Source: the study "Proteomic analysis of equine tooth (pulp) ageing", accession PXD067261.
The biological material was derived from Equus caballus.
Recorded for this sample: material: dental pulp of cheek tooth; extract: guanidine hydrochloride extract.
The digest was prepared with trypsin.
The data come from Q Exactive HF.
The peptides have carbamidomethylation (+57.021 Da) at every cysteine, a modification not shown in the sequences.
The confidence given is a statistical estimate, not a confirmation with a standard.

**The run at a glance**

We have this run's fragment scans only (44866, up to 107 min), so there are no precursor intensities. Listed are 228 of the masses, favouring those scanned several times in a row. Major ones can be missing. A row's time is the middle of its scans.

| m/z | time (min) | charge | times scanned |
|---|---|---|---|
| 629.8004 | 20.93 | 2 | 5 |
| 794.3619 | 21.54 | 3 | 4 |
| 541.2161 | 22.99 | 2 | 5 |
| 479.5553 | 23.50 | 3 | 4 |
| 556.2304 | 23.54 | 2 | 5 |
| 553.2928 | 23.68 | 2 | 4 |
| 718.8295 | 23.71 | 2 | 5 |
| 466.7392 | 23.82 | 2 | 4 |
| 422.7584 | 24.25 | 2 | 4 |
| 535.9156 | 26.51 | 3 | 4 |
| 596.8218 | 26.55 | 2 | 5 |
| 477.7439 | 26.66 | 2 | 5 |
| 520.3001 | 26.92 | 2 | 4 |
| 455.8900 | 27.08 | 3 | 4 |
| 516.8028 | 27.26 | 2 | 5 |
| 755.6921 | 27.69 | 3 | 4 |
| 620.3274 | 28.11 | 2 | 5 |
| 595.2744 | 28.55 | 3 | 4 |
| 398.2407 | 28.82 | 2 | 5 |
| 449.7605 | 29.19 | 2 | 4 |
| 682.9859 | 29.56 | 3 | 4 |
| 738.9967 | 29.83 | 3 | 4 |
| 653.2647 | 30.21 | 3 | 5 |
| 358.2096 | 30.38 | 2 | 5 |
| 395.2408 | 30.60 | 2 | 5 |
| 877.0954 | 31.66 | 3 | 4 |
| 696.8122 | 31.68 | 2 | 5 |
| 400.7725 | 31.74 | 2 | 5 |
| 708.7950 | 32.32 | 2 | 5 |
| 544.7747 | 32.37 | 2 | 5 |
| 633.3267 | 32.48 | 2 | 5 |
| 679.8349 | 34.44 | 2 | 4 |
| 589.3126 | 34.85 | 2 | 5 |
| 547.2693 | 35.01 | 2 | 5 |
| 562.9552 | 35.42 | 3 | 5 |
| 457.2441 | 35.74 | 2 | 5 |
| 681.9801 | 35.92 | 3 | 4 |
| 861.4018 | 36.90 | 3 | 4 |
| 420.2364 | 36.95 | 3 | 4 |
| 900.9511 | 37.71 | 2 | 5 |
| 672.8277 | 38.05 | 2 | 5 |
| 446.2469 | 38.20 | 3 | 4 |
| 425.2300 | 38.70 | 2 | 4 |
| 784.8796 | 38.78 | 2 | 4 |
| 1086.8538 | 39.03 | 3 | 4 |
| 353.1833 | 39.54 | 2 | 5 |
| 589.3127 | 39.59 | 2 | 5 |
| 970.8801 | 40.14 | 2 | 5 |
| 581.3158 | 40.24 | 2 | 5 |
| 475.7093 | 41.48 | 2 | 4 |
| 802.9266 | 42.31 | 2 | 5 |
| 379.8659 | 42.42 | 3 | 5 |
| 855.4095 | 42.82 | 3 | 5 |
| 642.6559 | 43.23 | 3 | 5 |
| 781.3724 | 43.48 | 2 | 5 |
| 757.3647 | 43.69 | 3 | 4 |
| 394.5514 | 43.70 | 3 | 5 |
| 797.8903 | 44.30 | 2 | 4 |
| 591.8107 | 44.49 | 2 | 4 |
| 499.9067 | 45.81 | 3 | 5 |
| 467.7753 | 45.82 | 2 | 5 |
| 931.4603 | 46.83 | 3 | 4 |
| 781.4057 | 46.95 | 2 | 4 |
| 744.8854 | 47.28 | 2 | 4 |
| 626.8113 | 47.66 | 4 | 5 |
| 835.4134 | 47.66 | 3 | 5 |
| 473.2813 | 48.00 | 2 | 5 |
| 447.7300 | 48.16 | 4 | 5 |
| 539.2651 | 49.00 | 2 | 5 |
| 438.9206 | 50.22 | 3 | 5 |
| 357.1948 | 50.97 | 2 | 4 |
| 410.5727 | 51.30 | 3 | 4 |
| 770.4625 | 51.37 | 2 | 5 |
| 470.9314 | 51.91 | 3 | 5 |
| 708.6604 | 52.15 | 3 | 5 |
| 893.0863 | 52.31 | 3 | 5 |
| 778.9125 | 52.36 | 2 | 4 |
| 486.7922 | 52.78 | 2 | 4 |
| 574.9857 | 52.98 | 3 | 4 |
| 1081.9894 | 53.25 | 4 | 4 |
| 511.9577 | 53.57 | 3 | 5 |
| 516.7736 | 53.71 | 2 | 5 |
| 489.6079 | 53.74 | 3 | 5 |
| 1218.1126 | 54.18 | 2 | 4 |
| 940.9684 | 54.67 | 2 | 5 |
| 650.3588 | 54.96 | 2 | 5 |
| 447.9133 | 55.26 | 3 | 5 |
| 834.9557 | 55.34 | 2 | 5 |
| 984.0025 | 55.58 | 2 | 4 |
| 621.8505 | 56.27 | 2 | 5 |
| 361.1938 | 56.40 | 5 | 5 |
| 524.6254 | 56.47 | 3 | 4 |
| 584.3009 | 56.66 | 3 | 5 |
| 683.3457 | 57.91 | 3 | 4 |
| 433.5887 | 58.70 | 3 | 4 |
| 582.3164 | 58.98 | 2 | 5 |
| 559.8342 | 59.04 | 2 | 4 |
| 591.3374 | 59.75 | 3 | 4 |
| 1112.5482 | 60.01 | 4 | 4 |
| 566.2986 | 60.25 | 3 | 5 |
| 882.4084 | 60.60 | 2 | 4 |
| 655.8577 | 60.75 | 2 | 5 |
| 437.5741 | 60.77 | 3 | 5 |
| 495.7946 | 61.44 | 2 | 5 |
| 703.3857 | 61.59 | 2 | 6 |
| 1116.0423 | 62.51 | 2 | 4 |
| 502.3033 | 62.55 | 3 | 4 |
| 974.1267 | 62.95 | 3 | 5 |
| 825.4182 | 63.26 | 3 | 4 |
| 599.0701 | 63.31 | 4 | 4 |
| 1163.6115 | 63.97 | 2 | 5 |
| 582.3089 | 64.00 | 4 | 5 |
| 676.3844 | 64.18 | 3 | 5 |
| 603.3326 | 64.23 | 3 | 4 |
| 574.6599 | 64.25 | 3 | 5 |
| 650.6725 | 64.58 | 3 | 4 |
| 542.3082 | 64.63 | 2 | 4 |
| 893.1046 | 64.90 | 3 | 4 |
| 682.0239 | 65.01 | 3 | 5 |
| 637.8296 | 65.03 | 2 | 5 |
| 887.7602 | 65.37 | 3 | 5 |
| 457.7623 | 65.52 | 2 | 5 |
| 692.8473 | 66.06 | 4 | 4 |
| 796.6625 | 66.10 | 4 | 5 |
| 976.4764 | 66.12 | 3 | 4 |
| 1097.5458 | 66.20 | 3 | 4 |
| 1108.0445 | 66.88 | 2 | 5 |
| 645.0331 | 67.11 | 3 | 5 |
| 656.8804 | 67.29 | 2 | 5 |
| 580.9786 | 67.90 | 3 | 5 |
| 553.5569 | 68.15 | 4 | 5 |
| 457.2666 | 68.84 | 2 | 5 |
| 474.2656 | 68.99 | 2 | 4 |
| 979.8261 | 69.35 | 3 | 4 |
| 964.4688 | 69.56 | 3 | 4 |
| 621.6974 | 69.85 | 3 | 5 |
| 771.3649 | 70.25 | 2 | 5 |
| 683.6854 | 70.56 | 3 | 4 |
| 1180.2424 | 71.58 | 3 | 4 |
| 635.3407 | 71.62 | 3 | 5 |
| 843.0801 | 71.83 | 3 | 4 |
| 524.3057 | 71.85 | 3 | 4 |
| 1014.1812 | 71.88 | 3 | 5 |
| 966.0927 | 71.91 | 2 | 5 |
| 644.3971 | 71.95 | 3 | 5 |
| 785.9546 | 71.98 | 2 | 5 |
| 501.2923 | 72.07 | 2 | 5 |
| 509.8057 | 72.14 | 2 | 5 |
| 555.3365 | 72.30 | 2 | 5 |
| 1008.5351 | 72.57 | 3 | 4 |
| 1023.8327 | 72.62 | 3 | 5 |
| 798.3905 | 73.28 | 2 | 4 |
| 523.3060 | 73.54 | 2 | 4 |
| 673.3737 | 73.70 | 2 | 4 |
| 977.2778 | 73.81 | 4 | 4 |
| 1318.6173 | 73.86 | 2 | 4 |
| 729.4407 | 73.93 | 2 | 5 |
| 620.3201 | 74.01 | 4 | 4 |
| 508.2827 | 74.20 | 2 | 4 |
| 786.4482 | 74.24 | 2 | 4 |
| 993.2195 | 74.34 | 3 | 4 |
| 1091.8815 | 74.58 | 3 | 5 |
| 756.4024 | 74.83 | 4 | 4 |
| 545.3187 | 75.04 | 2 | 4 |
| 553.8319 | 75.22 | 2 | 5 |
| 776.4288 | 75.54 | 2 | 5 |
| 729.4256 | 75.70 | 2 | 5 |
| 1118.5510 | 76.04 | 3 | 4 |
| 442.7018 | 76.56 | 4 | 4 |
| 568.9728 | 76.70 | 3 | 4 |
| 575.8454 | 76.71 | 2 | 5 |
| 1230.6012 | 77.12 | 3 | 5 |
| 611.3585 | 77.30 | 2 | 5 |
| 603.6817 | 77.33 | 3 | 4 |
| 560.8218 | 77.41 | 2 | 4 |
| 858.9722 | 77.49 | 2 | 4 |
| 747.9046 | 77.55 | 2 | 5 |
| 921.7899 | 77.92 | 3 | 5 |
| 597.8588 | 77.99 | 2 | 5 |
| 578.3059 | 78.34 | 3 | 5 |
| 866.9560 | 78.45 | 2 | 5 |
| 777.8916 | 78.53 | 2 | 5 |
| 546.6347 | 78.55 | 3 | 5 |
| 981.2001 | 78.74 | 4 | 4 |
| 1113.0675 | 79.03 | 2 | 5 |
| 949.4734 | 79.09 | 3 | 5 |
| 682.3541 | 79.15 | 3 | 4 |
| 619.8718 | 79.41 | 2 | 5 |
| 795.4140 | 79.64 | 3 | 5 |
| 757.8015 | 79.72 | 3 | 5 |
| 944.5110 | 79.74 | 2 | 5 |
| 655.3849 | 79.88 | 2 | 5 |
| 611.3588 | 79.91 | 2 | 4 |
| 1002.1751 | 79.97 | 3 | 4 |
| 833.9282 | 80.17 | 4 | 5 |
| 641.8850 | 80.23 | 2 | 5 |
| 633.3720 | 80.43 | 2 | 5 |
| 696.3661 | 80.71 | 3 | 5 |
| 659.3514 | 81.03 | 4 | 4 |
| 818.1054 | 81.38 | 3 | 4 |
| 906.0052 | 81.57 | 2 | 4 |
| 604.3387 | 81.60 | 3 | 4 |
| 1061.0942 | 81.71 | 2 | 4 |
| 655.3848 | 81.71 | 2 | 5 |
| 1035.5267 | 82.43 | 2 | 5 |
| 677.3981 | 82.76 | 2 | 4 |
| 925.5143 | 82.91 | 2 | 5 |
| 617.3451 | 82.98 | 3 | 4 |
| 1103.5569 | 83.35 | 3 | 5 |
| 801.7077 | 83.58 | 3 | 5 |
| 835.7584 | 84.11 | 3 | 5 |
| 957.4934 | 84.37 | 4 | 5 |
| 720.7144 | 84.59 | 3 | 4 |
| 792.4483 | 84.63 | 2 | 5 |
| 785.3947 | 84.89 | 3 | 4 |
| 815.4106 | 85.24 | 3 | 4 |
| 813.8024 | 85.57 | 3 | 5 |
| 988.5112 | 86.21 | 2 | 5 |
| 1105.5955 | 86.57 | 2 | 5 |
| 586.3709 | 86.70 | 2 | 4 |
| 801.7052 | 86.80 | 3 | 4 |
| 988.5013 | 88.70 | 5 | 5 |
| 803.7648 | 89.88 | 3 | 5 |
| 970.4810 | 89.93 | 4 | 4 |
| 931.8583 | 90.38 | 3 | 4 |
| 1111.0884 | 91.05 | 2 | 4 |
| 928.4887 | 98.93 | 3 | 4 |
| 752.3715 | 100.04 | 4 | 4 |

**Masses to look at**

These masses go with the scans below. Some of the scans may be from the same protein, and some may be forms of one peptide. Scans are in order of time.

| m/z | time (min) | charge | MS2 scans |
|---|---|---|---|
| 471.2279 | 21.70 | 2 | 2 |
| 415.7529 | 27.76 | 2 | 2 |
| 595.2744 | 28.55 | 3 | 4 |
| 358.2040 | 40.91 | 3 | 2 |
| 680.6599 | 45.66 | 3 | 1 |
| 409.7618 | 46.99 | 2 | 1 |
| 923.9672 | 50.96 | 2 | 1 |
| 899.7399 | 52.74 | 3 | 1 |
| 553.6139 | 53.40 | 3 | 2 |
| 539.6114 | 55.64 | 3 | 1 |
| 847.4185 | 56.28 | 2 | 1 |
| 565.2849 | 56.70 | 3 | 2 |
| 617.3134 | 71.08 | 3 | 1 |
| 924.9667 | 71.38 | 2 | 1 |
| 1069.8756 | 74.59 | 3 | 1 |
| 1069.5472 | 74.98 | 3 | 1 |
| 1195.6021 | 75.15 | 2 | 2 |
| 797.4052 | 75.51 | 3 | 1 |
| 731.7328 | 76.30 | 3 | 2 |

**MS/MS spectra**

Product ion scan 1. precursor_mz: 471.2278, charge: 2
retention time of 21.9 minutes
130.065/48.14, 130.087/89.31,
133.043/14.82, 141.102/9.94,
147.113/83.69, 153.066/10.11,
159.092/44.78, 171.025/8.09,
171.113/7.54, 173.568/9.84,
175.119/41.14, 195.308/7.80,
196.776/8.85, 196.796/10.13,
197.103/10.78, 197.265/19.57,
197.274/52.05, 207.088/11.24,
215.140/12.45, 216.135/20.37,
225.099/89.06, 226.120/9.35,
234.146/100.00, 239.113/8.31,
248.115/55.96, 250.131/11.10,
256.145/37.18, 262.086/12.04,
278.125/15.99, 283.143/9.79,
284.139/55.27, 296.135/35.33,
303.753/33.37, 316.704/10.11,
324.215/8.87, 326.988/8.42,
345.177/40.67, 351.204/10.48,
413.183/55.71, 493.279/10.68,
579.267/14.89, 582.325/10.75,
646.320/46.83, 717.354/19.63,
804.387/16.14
Assignments: 234.146 y2, 130.087 y1-NH3, 225.099 b2, 147.113 y1, 413.183 internal PWE, 284.139 internal PW, 646.320 y5, 159.092 W immonium, 345.177 y3-H2O, 256.145 internal PW-CO, 296.135 b3, 216.135 y2-H2O, 717.354 y6, 804.387 y7, 278.125 b3-H2O, 579.267 b5, 207.088 b2-H2O, 197.103 a2
ID: HSAPWESK (99%)
From: ATP synthase F(0) complex subunit 8 (MT-ATP8, P48663)

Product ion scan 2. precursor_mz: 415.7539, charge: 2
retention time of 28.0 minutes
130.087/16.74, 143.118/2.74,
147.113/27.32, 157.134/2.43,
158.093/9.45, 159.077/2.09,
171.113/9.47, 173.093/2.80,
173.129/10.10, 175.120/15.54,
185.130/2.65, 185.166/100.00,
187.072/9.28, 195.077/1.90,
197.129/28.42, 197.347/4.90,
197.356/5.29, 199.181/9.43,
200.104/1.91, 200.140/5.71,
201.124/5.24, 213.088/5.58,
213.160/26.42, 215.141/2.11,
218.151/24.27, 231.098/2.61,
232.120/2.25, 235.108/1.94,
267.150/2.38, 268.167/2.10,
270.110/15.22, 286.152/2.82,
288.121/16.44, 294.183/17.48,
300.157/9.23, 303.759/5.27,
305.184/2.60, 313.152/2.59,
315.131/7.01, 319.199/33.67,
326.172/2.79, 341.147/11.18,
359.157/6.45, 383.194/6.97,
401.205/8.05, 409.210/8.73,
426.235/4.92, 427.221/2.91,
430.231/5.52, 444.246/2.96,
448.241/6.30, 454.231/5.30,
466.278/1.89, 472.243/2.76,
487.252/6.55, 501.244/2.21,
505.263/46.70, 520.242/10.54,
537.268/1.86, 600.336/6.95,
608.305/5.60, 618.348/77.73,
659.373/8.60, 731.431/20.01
Assignments: 185.166 a2, 618.348 y6, 505.263 y5, 319.199 y3, 147.113 y1, 213.160 b2, 218.151 y2, 731.431 y7, 130.087 y1-NH3, 288.121 internal GET, 270.110 internal GET-H2O, 171.113 internal LG, 187.072 internal GE, 300.157 internal LGE, 401.205 internal LGET, 600.336 y6-H2O, 487.252 y5-H2O, 359.157 internal GETA, 448.241 y4, 200.140 y2-H2O, 213.088 internal ET-H2O, 430.231 y4-H2O, 201.124 y2-NH3, 173.093 internal TA, 143.118 internal LG-CO, 231.098 internal ET, 159.077 internal GE-CO
ID: VLLGETAK (99%)
From: Ribosomal protein S11 (RPS11, F7DU34)

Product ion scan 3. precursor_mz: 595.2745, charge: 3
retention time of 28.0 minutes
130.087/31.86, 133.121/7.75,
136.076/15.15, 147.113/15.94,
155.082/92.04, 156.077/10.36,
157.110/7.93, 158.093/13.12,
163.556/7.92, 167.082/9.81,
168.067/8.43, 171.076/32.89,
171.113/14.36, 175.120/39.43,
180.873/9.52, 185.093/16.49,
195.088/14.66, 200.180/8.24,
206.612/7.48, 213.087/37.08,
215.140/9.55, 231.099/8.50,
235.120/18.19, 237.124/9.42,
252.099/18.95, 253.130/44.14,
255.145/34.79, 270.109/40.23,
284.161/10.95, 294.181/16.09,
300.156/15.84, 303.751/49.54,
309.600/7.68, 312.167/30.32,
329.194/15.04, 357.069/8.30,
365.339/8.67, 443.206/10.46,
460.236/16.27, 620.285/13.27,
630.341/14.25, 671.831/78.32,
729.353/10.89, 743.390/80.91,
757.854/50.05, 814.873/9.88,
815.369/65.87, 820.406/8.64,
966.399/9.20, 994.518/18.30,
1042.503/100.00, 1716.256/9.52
Assignments: none made
ID: none found

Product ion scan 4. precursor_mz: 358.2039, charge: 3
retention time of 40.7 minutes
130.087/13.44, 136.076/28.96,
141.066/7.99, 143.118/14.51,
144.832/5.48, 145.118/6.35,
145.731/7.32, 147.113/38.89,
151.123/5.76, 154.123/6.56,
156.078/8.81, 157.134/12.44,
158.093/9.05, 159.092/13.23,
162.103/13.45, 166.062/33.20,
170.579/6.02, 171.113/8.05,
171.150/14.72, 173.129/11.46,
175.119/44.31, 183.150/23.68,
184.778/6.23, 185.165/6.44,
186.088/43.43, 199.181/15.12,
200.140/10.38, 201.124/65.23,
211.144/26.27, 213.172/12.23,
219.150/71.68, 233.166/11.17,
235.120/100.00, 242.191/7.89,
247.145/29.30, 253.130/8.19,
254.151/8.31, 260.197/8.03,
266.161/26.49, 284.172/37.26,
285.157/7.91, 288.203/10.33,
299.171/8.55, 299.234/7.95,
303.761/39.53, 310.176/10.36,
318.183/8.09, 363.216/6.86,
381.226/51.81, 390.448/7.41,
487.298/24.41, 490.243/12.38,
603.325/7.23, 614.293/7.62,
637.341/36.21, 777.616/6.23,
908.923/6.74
Assignments: 219.150 a2, 381.226 y3, 147.113 y1, 284.172 y2, 247.145 b2, 266.161 y2-H2O, 130.087 y1-NH3, 299.171 internal ANI, 318.183 b3, 285.157 internal VAN, 363.216 y3-H2O
ID: FVANIFPHK (95%)
From: inorganic diphosphatase (PPA2, A0A3Q2I8U5)

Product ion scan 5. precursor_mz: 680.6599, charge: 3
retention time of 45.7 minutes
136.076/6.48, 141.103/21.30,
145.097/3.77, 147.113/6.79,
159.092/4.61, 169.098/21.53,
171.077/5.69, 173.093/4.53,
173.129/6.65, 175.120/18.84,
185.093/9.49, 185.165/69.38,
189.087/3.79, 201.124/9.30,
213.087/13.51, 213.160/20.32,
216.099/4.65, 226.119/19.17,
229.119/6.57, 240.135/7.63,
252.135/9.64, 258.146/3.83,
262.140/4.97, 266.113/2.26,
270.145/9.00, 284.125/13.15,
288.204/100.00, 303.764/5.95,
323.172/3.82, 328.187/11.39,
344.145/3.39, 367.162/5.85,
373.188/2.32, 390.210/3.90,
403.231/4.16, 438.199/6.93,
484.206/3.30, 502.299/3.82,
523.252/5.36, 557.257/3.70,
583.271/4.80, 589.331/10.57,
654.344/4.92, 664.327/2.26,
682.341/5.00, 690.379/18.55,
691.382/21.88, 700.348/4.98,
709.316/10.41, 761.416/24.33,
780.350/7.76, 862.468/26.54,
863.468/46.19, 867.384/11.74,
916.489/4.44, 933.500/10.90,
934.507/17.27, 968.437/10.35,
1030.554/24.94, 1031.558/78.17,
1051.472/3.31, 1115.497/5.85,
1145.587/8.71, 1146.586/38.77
Assignments: 867.384 y8, 709.316 y6, 968.437 y9, 185.093 b3-H2O++, 780.350 y7, 240.135 b2-H2O, 147.113 y1, 1115.497 y10, 523.252 y4, 682.341 b6-H2O, 700.348 b6, 262.140 y2, 583.271 b5-H2O, 258.146 b2, 484.206 b4-H2O
ID: EKEDVVPQFTSAGENFDK (90%)
From: Cytosol aminopeptidase (LAP3, A0A3Q2HRL1)
Likely interfering peptide: VIDPATATSVDLR (2+), giving 175.120 y1, 213.160 b2, 288.204 y2, 328.187 b3, 403.231 y3, 502.299 y4, 589.331 y5, 690.379 y6, 761.416 y7, 862.468 y8, 933.500 y9, 1030.554 y10, 1145.587 y11

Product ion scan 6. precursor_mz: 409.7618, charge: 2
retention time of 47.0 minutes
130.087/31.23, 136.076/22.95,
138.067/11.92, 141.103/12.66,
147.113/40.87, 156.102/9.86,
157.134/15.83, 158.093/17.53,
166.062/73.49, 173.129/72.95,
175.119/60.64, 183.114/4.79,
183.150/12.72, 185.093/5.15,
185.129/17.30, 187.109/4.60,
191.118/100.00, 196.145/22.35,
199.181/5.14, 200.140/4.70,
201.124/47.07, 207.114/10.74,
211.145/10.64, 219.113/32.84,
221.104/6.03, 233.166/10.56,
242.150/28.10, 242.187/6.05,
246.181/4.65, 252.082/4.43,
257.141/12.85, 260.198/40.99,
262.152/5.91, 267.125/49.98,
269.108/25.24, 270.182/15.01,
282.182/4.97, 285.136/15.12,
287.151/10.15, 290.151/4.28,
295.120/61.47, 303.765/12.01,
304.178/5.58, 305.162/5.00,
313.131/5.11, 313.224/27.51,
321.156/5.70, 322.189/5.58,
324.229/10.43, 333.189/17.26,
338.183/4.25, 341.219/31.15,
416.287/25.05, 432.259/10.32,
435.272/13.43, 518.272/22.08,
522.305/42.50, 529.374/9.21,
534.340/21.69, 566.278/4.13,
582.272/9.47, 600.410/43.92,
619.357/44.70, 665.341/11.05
Assignments: 191.118 a2, 600.410 y6, 260.198 y2, 147.113 y1, 219.113 b2, 130.087 y1-NH3, 341.219 internal ALGV, 242.150 internal ALG, 416.287 y4, 270.182 internal LGV, 529.374 y5, 242.187 y2-H2O, 262.152 a3, 290.151 b3
ID: AFALGVIK (99%)
From: inorganic diphosphatase (PPA2, A0A3Q2I8U5)

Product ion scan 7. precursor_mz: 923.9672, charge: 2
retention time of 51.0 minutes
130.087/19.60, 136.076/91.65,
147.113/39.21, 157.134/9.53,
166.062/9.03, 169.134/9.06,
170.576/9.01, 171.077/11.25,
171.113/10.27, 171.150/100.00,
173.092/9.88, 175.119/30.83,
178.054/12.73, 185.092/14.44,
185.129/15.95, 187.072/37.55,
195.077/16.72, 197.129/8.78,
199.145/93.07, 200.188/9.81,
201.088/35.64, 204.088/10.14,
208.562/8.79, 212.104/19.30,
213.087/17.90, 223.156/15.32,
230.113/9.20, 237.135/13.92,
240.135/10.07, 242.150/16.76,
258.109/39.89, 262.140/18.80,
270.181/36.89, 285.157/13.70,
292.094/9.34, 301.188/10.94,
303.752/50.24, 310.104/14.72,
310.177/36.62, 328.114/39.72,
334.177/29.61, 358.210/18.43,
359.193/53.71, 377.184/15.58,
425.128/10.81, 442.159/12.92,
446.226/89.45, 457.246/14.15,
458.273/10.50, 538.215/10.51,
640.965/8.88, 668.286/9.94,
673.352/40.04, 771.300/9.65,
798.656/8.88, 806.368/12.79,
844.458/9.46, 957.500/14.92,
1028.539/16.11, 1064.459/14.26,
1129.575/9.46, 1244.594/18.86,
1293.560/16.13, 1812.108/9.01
Assignments: 171.150 a2, 199.145 b2, 446.226 y4, 359.193 y3, 673.352 y6, 258.109 internal AEG, 147.113 y1, 270.181 b3, 130.087 y1-NH3, 262.140 y2, 1028.539 y10, 957.500 y9, 285.157 internal NGI, 1129.575 y11
ID: VVAEGFDTANGINISPDK (99%)
From: Paraoxonase (PON2, A0A9L0RRL1)

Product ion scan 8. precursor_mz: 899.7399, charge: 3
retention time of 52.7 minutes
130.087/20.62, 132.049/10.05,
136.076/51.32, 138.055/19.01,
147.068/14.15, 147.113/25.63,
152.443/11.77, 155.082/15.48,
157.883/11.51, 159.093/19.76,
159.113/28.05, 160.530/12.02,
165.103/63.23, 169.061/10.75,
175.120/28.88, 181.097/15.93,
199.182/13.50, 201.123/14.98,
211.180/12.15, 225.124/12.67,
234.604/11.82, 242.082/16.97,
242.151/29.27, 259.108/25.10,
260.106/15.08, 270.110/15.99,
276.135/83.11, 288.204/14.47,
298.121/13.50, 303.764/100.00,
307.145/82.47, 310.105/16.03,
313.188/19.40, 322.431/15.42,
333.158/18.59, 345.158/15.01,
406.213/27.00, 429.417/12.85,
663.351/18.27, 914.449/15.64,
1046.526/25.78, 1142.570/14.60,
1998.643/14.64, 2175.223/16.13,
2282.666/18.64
Assignments: 276.135 b2, 307.145 y2, 406.213 y3, 147.113 y1, 259.108 b2-NH3, 130.087 y1-NH3, 159.093 W immonium, 333.158 b3, 663.351 y6, 914.449 y8, 345.158 internal WGT, 1142.570 y10
ID: FQGQWGTVCDDNFN(+0.98)INHASVVCK (55%) / FQGQWGTVCDDNFNINHASVVCK with an M+1 precursor (25%)
A deamidated peptide is hard to tell from a heavier isotope of the unmodified one.
From: Scavenger receptor cysteine-rich type 1 protein M130 (CD163, A0A9L0SDX4)

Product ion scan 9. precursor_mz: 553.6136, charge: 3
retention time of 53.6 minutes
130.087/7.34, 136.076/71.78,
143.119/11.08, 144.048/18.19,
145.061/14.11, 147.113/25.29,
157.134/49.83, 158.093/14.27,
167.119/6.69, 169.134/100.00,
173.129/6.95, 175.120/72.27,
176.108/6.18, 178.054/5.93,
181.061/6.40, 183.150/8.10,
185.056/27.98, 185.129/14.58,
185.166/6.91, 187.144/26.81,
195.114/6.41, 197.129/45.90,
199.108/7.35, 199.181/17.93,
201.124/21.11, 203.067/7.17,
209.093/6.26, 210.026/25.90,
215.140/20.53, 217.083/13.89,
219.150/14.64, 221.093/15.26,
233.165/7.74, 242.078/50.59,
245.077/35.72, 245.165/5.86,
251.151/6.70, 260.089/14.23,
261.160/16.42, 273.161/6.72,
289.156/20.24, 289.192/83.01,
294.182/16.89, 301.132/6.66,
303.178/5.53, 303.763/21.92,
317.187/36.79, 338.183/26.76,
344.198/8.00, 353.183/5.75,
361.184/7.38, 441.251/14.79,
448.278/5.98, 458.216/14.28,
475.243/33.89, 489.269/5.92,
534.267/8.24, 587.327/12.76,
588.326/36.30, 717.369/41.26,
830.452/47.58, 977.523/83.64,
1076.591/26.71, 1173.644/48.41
Assignments: 169.134 internal PV-CO, 977.523 y7, 175.120 y1, 136.076 Y immonium, 242.078 b3-H2O, 1173.644 y9, 830.452 y6, 197.129 internal PV, 717.369 y5, 588.326 y4, 245.077 internal DE, 475.243 y3, 185.056 internal SD-H2O, 338.183 y2, 1076.591 y8, 294.182 internal PPV, 261.160 internal FL, 441.251 internal PPVF, 458.216 y3-NH3, 158.093 y1-NH3, 260.089 b3, 145.061 b2, 217.083 internal DE-CO, 587.327 y9++, 344.198 internal PVF, 233.165 internal FL-CO, 203.067 internal SD, 251.151 internal IH, 167.119 internal PP-CO, 301.132 internal HY, 195.114 internal PP, 489.269 y7++
ID: GSDEPPVFLEIHYR (99%)
From: Cytosol aminopeptidase (LAP3, A0A3Q2HRL1)

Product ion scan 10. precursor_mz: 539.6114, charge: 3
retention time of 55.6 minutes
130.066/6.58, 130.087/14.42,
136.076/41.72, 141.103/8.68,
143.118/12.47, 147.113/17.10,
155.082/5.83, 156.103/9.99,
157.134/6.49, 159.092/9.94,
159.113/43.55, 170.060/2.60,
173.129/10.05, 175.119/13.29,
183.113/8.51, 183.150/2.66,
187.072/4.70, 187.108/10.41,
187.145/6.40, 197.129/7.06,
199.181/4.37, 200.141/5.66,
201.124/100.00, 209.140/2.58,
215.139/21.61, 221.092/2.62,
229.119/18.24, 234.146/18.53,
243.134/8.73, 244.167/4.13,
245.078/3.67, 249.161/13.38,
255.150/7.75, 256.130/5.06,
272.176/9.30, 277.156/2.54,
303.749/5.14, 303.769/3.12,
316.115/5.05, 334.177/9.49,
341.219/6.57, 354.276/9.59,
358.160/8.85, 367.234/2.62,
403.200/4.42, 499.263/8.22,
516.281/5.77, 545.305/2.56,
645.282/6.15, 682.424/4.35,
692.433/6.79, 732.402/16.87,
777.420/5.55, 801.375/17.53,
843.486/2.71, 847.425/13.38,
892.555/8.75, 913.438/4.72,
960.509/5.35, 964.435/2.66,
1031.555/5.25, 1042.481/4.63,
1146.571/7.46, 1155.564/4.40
Assignments: 201.124 a2, 234.146 y2, 229.119 b2, 147.113 y1, 732.402 y6, 130.087 y1-NH3, 847.425 y7, 358.160 internal LED, 499.263 internal IDNR, 1146.571 y10, 516.281 y9++, 960.509 y8, 1031.555 y9, 316.115 internal EDA, 1155.564 b10
ID: DILEDAIDNRLDSK (99%)
From: Pre-mRNA processing factor 38B (STXBP3, A0A9L0T0R3)

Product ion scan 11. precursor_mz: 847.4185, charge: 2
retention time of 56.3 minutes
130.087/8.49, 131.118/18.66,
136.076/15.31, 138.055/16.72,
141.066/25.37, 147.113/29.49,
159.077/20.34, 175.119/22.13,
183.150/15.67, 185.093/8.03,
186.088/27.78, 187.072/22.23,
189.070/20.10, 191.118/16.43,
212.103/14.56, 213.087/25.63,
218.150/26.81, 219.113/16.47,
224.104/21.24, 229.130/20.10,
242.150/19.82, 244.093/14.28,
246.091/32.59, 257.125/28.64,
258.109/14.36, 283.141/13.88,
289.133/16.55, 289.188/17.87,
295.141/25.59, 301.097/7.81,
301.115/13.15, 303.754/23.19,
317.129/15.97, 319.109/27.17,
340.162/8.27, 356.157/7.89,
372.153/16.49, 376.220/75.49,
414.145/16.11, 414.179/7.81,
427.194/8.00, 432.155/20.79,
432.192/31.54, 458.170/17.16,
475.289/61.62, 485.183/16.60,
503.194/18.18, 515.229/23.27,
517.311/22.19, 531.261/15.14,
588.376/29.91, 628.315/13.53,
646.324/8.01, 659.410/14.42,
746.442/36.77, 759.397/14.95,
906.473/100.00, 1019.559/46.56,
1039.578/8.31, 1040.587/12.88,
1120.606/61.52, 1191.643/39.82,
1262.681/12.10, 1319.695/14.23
Assignments: 906.473 y9, 376.220 y4, 475.289 y5, 1120.606 y11, 1019.559 y10, 1191.643 y12, 746.442 y8, 246.091 internal MGG, 432.192 internal ICSA, 588.376 y6, 147.113 y1, 257.125 internal GGAA, 186.088 internal GGA, 319.109 internal CSA, 218.150 y2, 187.072 b2, 432.155 b5, 159.077 a2, 189.070 internal MG, 503.194 b6, 289.188 y3, 485.183 b6-H2O, 414.145 b5-H2O, 317.129 internal MGGA, 659.410 y7, 1319.695 y14, 1262.681 y13, 130.087 y1-NH3, 301.097 internal CSA-H2O
ID: ADMGGAATICSAIVSAAK (99%)
From: Cytosol aminopeptidase (LAP3, A0A3Q2HRL1)

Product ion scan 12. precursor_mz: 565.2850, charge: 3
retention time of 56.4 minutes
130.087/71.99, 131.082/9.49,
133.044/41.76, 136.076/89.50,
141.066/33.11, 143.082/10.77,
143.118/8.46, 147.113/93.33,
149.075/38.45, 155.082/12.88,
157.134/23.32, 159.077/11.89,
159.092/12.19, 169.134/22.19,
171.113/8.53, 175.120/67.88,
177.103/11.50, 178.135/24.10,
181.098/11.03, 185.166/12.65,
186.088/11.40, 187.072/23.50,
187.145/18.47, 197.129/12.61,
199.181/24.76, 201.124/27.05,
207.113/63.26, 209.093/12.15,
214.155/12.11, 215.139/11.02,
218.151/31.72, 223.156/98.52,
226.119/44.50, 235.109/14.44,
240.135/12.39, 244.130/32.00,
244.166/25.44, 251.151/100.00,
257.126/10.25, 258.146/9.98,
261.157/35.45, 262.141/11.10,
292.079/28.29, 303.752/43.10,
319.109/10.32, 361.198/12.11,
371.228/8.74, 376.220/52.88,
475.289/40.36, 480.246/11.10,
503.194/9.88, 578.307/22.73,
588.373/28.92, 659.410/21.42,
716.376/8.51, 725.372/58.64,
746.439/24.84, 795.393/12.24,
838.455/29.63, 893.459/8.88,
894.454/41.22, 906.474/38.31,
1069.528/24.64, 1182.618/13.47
Same neutral mass as scan 11, in a different charge state and at about the same time. The peaks in common include that scan's y1, y2, y4, y5, y6, y7, y8 and y9.
Assignments: 147.113 y1, 130.087 y1-NH3, 376.220 y4, 226.119 internal AAT-H2O, 133.044 C(cam) immonium, 475.289 y5, 906.474 y9, 244.130 internal AAT, 218.151 y2, 588.373 y6, 201.124 y2-NH3, 746.439 y8, 187.072 b2, 659.410 y7, 240.135 internal VSA-H2O, 159.077 a2, 186.088 internal GGA, 319.109 internal CSA, 257.126 internal GGAA, 258.146 internal VSA, 503.194 b6, 371.228 internal SAIV
ID: ADMGGAATICSAIVSAAK (90%)
From: Cytosol aminopeptidase (LAP3, A0A3Q2HRL1)

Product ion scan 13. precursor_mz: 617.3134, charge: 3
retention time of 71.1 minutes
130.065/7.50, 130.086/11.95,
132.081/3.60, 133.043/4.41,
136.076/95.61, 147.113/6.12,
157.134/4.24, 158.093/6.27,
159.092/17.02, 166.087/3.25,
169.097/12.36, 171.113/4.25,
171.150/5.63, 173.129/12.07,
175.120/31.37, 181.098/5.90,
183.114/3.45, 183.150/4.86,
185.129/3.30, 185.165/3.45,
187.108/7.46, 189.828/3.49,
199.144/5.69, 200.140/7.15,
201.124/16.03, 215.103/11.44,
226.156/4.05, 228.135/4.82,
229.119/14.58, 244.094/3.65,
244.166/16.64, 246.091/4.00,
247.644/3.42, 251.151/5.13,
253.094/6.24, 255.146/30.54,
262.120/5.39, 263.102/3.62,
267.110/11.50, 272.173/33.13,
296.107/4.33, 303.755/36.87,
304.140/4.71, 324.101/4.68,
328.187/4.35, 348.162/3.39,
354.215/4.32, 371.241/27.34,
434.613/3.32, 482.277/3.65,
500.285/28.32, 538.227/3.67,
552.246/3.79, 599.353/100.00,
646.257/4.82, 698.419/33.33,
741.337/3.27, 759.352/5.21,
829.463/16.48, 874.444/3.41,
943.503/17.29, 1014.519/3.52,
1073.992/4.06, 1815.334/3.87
Assignments: 599.353 y5, 698.419 y6, 272.173 y2, 175.120 y1, 255.146 y2-NH3, 500.285 y4, 371.241 y3, 943.503 y8, 829.463 y7, 201.124 internal VE-CO, 229.119 internal VE, 215.103 b2, 187.108 a2, 200.140 internal NL-CO, 158.093 y1-NH3, 199.144 internal VV, 171.150 internal VV-CO, 262.120 internal FN, 759.352 b7, 228.135 internal NL, 328.187 internal VVE, 354.215 y3-NH3, 246.091 internal NM, 244.094 internal EN, 482.277 y4-H2O, 741.337 b7-H2O
ID: VDSTENLFNMVVEVPR with an M+1 precursor (99%)
From: inorganic diphosphatase (PPA2, A0A3Q2I8U5)

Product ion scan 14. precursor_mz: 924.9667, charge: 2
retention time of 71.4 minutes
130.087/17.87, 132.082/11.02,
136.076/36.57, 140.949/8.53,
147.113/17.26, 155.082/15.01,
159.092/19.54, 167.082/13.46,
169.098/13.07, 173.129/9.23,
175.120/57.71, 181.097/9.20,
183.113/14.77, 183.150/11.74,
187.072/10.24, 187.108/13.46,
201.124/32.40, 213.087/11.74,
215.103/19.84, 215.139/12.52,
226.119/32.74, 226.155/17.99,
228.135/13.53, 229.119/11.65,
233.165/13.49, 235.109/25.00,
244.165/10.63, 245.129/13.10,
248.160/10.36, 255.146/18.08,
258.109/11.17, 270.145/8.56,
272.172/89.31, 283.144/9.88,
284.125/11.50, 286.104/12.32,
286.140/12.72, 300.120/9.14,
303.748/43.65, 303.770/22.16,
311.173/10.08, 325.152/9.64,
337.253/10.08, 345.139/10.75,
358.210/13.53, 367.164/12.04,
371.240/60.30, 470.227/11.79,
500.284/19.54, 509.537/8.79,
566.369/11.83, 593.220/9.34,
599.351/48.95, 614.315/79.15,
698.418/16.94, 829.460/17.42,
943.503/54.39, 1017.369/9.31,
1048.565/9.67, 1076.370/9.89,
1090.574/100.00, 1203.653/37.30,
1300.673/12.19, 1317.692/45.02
Assignments: 1090.574 y9, 272.172 y2, 371.240 y3, 175.120 y1, 943.503 y8, 599.351 y5, 1317.692 y11, 1203.653 y10, 201.124 internal VE-CO, 215.103 b2, 500.284 y4, 255.146 y2-NH3, 829.460 y7, 698.418 y6, 228.135 internal NL, 187.108 a2, 1300.673 y11-NH3, 229.119 internal VE, 284.125 b3-H2O, 345.139 internal TEN
ID: VDSTENLFNMVVEVPR (99%)
From: inorganic diphosphatase (PPA2, A0A3Q2I8U5)

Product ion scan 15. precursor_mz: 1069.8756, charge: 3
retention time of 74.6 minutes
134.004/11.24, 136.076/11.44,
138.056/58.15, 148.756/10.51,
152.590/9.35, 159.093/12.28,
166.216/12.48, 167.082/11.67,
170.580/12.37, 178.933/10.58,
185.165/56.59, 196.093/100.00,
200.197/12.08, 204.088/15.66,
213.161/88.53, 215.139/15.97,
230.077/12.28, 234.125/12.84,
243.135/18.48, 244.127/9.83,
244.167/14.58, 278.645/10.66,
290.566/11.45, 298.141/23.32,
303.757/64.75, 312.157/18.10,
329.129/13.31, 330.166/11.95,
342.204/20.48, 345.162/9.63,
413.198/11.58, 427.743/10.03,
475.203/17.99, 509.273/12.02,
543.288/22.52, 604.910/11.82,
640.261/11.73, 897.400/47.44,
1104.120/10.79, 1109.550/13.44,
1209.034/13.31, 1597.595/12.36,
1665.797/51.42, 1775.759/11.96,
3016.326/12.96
Assignments: 213.161 b2, 185.165 a2, 1665.797 y16, 897.400 y8, 543.288 y5, 342.204 b3, 312.157 internal LDT-H2O, 1109.550 y10, 330.166 internal LDT
ID: VLELDTLVDNLSIDPSSGDILVGCHPNGQK with an M+2 precursor (35%) / VLELDTLVDN(+0.98)LSIDPSSGDILVGCHPNGQK with an M+1 precursor (25%)
A deamidated peptide is hard to tell from a heavier isotope of the unmodified one.
From: Paraoxonase (PON2, A0A9L0RRL1), if the peptide is right

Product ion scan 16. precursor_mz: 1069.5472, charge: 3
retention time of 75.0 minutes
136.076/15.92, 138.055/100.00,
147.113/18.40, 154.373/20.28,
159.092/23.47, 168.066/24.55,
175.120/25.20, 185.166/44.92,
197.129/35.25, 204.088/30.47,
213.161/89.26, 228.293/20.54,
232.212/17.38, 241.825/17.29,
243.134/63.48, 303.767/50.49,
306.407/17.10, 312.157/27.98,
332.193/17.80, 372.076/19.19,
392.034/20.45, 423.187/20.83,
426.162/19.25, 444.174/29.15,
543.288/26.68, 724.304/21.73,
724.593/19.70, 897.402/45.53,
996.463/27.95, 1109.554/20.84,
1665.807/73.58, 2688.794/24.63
Assignments: 213.161 b2, 1665.807 y16, 897.402 y8, 185.166 a2, 444.174 internal PSSGD, 996.463 y9, 543.288 y5, 1109.554 y10, 147.113 y1, 332.193 y3
ID: VLELDTLVDNLSIDPSSGDILVGCHPNGQK with an M+1 precursor (90%)
From: Paraoxonase (PON2, A0A9L0RRL1)

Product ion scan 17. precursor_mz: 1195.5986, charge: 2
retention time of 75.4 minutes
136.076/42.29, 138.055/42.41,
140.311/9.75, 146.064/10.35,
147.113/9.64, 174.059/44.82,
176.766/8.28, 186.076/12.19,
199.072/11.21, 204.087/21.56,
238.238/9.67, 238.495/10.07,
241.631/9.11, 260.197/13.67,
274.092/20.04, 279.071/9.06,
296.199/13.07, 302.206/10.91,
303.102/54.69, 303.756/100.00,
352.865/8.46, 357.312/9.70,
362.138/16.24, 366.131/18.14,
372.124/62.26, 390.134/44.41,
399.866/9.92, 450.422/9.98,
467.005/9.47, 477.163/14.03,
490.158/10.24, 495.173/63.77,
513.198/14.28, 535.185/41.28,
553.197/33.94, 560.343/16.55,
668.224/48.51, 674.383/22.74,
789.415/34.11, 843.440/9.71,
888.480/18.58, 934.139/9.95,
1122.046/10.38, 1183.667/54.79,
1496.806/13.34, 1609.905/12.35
Assignments: 495.173 internal ESYD, 372.124 b3-H2O, 1183.667 y12, 303.102 b2, 668.224 b5, 174.059 b1, 390.134 b3, 136.076 Y immonium, 535.185 b4-H2O, 789.415 y8, 553.197 b4, 674.383 y7, 888.480 y9, 366.131 internal SYD, 560.343 y6, 362.138 a3, 260.197 y2, 1496.806 y15, 296.199 internal PVV, 1609.905 y16, 146.064 a1, 147.113 y1
ID: (+42.01)-MESYDIIANQPVVVDNGSGVIK (99%)
From: a variant or close relative of Alpha-centractin-like protein (K9K3P7)

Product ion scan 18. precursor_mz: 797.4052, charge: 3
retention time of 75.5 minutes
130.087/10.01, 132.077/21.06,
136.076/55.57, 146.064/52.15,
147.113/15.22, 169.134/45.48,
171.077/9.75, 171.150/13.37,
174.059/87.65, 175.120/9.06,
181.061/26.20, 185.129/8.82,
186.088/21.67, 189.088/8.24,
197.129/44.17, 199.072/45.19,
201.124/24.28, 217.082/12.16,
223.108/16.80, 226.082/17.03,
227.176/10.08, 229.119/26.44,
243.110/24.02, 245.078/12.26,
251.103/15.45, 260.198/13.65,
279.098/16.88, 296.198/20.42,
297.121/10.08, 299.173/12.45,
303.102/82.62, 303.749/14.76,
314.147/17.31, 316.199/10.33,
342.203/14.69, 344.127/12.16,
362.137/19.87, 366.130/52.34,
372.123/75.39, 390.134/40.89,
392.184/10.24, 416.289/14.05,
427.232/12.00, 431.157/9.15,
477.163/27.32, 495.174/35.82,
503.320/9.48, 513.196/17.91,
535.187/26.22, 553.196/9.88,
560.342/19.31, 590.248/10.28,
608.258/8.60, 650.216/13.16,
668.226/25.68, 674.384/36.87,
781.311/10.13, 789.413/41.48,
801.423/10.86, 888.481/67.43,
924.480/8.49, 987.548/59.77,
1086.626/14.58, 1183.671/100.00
Same neutral mass as scan 17, in a different charge state and at about the same time. The peaks in common include that scan's b5, y1, y2, y6, y7, y8, y9 and y12.
Assignments: 1183.671 y12, 174.059 b1, 303.102 b2, 372.123 b3-H2O, 888.481 y9, 987.548 y10, 136.076 Y immonium, 366.130 internal SYD, 146.064 a1, 169.134 internal PV-CO, 199.072 internal ES-H2O, 197.129 internal PV, 789.413 y8, 390.134 b3, 674.384 y7, 495.174 internal ESYD, 229.119 internal DI, 535.187 b4-H2O, 668.226 b5, 201.124 internal DI-CO, 243.110 internal NQ, 186.088 internal AN, 296.198 internal PVV, 362.137 a3, 560.342 y6, 314.147 internal ANQ, 279.098 internal YD, 223.108 internal SY-CO, 251.103 internal SY, 147.113 y1, 342.203 internal DII, 1086.626 y11, 416.289 y4, 260.198 y2, 650.216 b5-H2O, 299.173 internal IAN, 217.082 internal ES, 427.232 internal IANQ, 392.184 internal YDI, 781.311 b6, 227.176 internal II, 130.087 y1-NH3, 553.196 b4, 503.320 y5, 185.129 internal IA, 189.088 internal ES-CO
ID: (+42.01)-MESYDIIANQPVVVDNGSGVIK (99%)
From: a variant or close relative of Alpha-centractin-like protein (K9K3P7)

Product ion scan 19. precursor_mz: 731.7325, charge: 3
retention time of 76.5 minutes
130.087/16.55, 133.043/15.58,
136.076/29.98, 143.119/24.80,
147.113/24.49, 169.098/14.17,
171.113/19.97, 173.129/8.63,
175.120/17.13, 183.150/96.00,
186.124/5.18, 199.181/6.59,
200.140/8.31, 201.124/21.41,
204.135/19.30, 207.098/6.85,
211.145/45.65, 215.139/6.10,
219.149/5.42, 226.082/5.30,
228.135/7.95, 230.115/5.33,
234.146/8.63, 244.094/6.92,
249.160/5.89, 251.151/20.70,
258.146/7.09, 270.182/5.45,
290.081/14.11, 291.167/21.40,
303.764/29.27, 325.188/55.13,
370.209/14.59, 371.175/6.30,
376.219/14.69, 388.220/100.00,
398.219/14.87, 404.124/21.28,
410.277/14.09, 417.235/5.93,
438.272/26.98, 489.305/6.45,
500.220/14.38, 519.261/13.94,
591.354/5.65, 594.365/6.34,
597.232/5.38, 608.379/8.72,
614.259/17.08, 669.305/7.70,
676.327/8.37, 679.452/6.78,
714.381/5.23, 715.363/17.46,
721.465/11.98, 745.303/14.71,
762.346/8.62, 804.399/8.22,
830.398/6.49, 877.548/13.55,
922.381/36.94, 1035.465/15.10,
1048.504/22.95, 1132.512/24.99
Assignments: 388.220 y4, 325.188 internal PIN, 922.381 y8, 438.272 internal LPIN, 1132.512 y10, 143.119 a2, 147.113 y1, 291.167 y3, 404.124 internal CEN, 171.113 b2, 204.135 y2, 614.259 internal PLCEN, 130.087 y1-NH3, 133.043 C(cam) immonium, 1035.465 y9, 745.303 internal PLCENM, 370.209 y4-H2O, 500.220 internal PLCE, 519.261 y5, 877.548 b9, 721.465 b7, 608.379 b6, 762.346 y7, 594.365 internal PINIVG, 371.175 internal PLC, 591.354 b6-NH3, 270.182 internal IVG, 186.124 y2-H2O
ID: LGLPINIVGLAPLCENMPSGK (99%)
From: Cytosol aminopeptidase (LAP3, A0A3Q2HRL1)

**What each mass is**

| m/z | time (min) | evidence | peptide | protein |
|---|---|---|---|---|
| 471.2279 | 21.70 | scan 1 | HSAPWESK | MT-ATP8 |
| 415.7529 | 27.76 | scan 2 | VLLGETAK | RPS11 |
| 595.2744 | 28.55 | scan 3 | unlabelled | - |
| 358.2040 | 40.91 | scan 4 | FVANIFPHK | PPA2 |
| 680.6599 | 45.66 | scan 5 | EKEDVVPQFTSAGENFDK | LAP3 |
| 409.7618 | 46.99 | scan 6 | AFALGVIK | PPA2 |
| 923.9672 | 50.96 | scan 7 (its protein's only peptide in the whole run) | VVAEGFDTANGINISPDK | PON2 (rests on one peptide) |
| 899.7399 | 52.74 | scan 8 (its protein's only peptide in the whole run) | FQGQWGTVCDDNFN(+0.98)INHASVVCK (uncertain) | CD163 (rests on one peptide) |
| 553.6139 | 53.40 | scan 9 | GSDEPPVFLEIHYR | LAP3 |
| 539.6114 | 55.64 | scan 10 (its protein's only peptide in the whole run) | DILEDAIDNRLDSK | STXBP3 (rests on one peptide) |
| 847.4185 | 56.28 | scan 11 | ADMGGAATICSAIVSAAK | LAP3 |
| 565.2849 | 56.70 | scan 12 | ADMGGAATICSAIVSAAK | LAP3 |
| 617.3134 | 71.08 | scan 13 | VDSTENLFNMVVEVPR with an M+1 precursor | PPA2 |
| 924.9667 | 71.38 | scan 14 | VDSTENLFNMVVEVPR | PPA2 |
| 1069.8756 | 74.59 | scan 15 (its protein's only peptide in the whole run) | VLELDTLVDNLSIDPSSGDILVGCHPNGQK with an M+2 precursor (only a guess) | PON2, if the peptide is right (rests on one peptide) |
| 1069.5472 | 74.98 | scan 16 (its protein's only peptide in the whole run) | VLELDTLVDNLSIDPSSGDILVGCHPNGQK with an M+1 precursor | PON2 (rests on one peptide) |
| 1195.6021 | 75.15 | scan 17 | (+42.01)-MESYDIIANQPVVVDNGSGVIK | a variant or close relative of Alpha-centractin-like protein (K9K3P7) |
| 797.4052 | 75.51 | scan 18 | (+42.01)-MESYDIIANQPVVVDNGSGVIK | a variant or close relative of Alpha-centractin-like protein (K9K3P7) |
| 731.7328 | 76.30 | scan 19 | LGLPINIVGLAPLCENMPSGK | LAP3 |

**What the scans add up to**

- Scans 4, 6, 13 and 14: 3 peptides of inorganic diphosphatase (PPA2, A0A3Q2I8U5). These scans cover residues 67-82, 110-118 and 244-251 of its 330 residues.
- Scans 5, 9, 11, 12 and 19: 4 peptides of Cytosol aminopeptidase (LAP3, A0A3Q2HRL1). These scans cover residues 70-87, 280-293 and 330-368 of its 545 residues.
- Scans 7 and 16: 2 peptides of Paraoxonase (PON2, A0A9L0RRL1). These scans cover residues 236-253 and 282-311 of its 376 residues. Scan 15 may belong here too.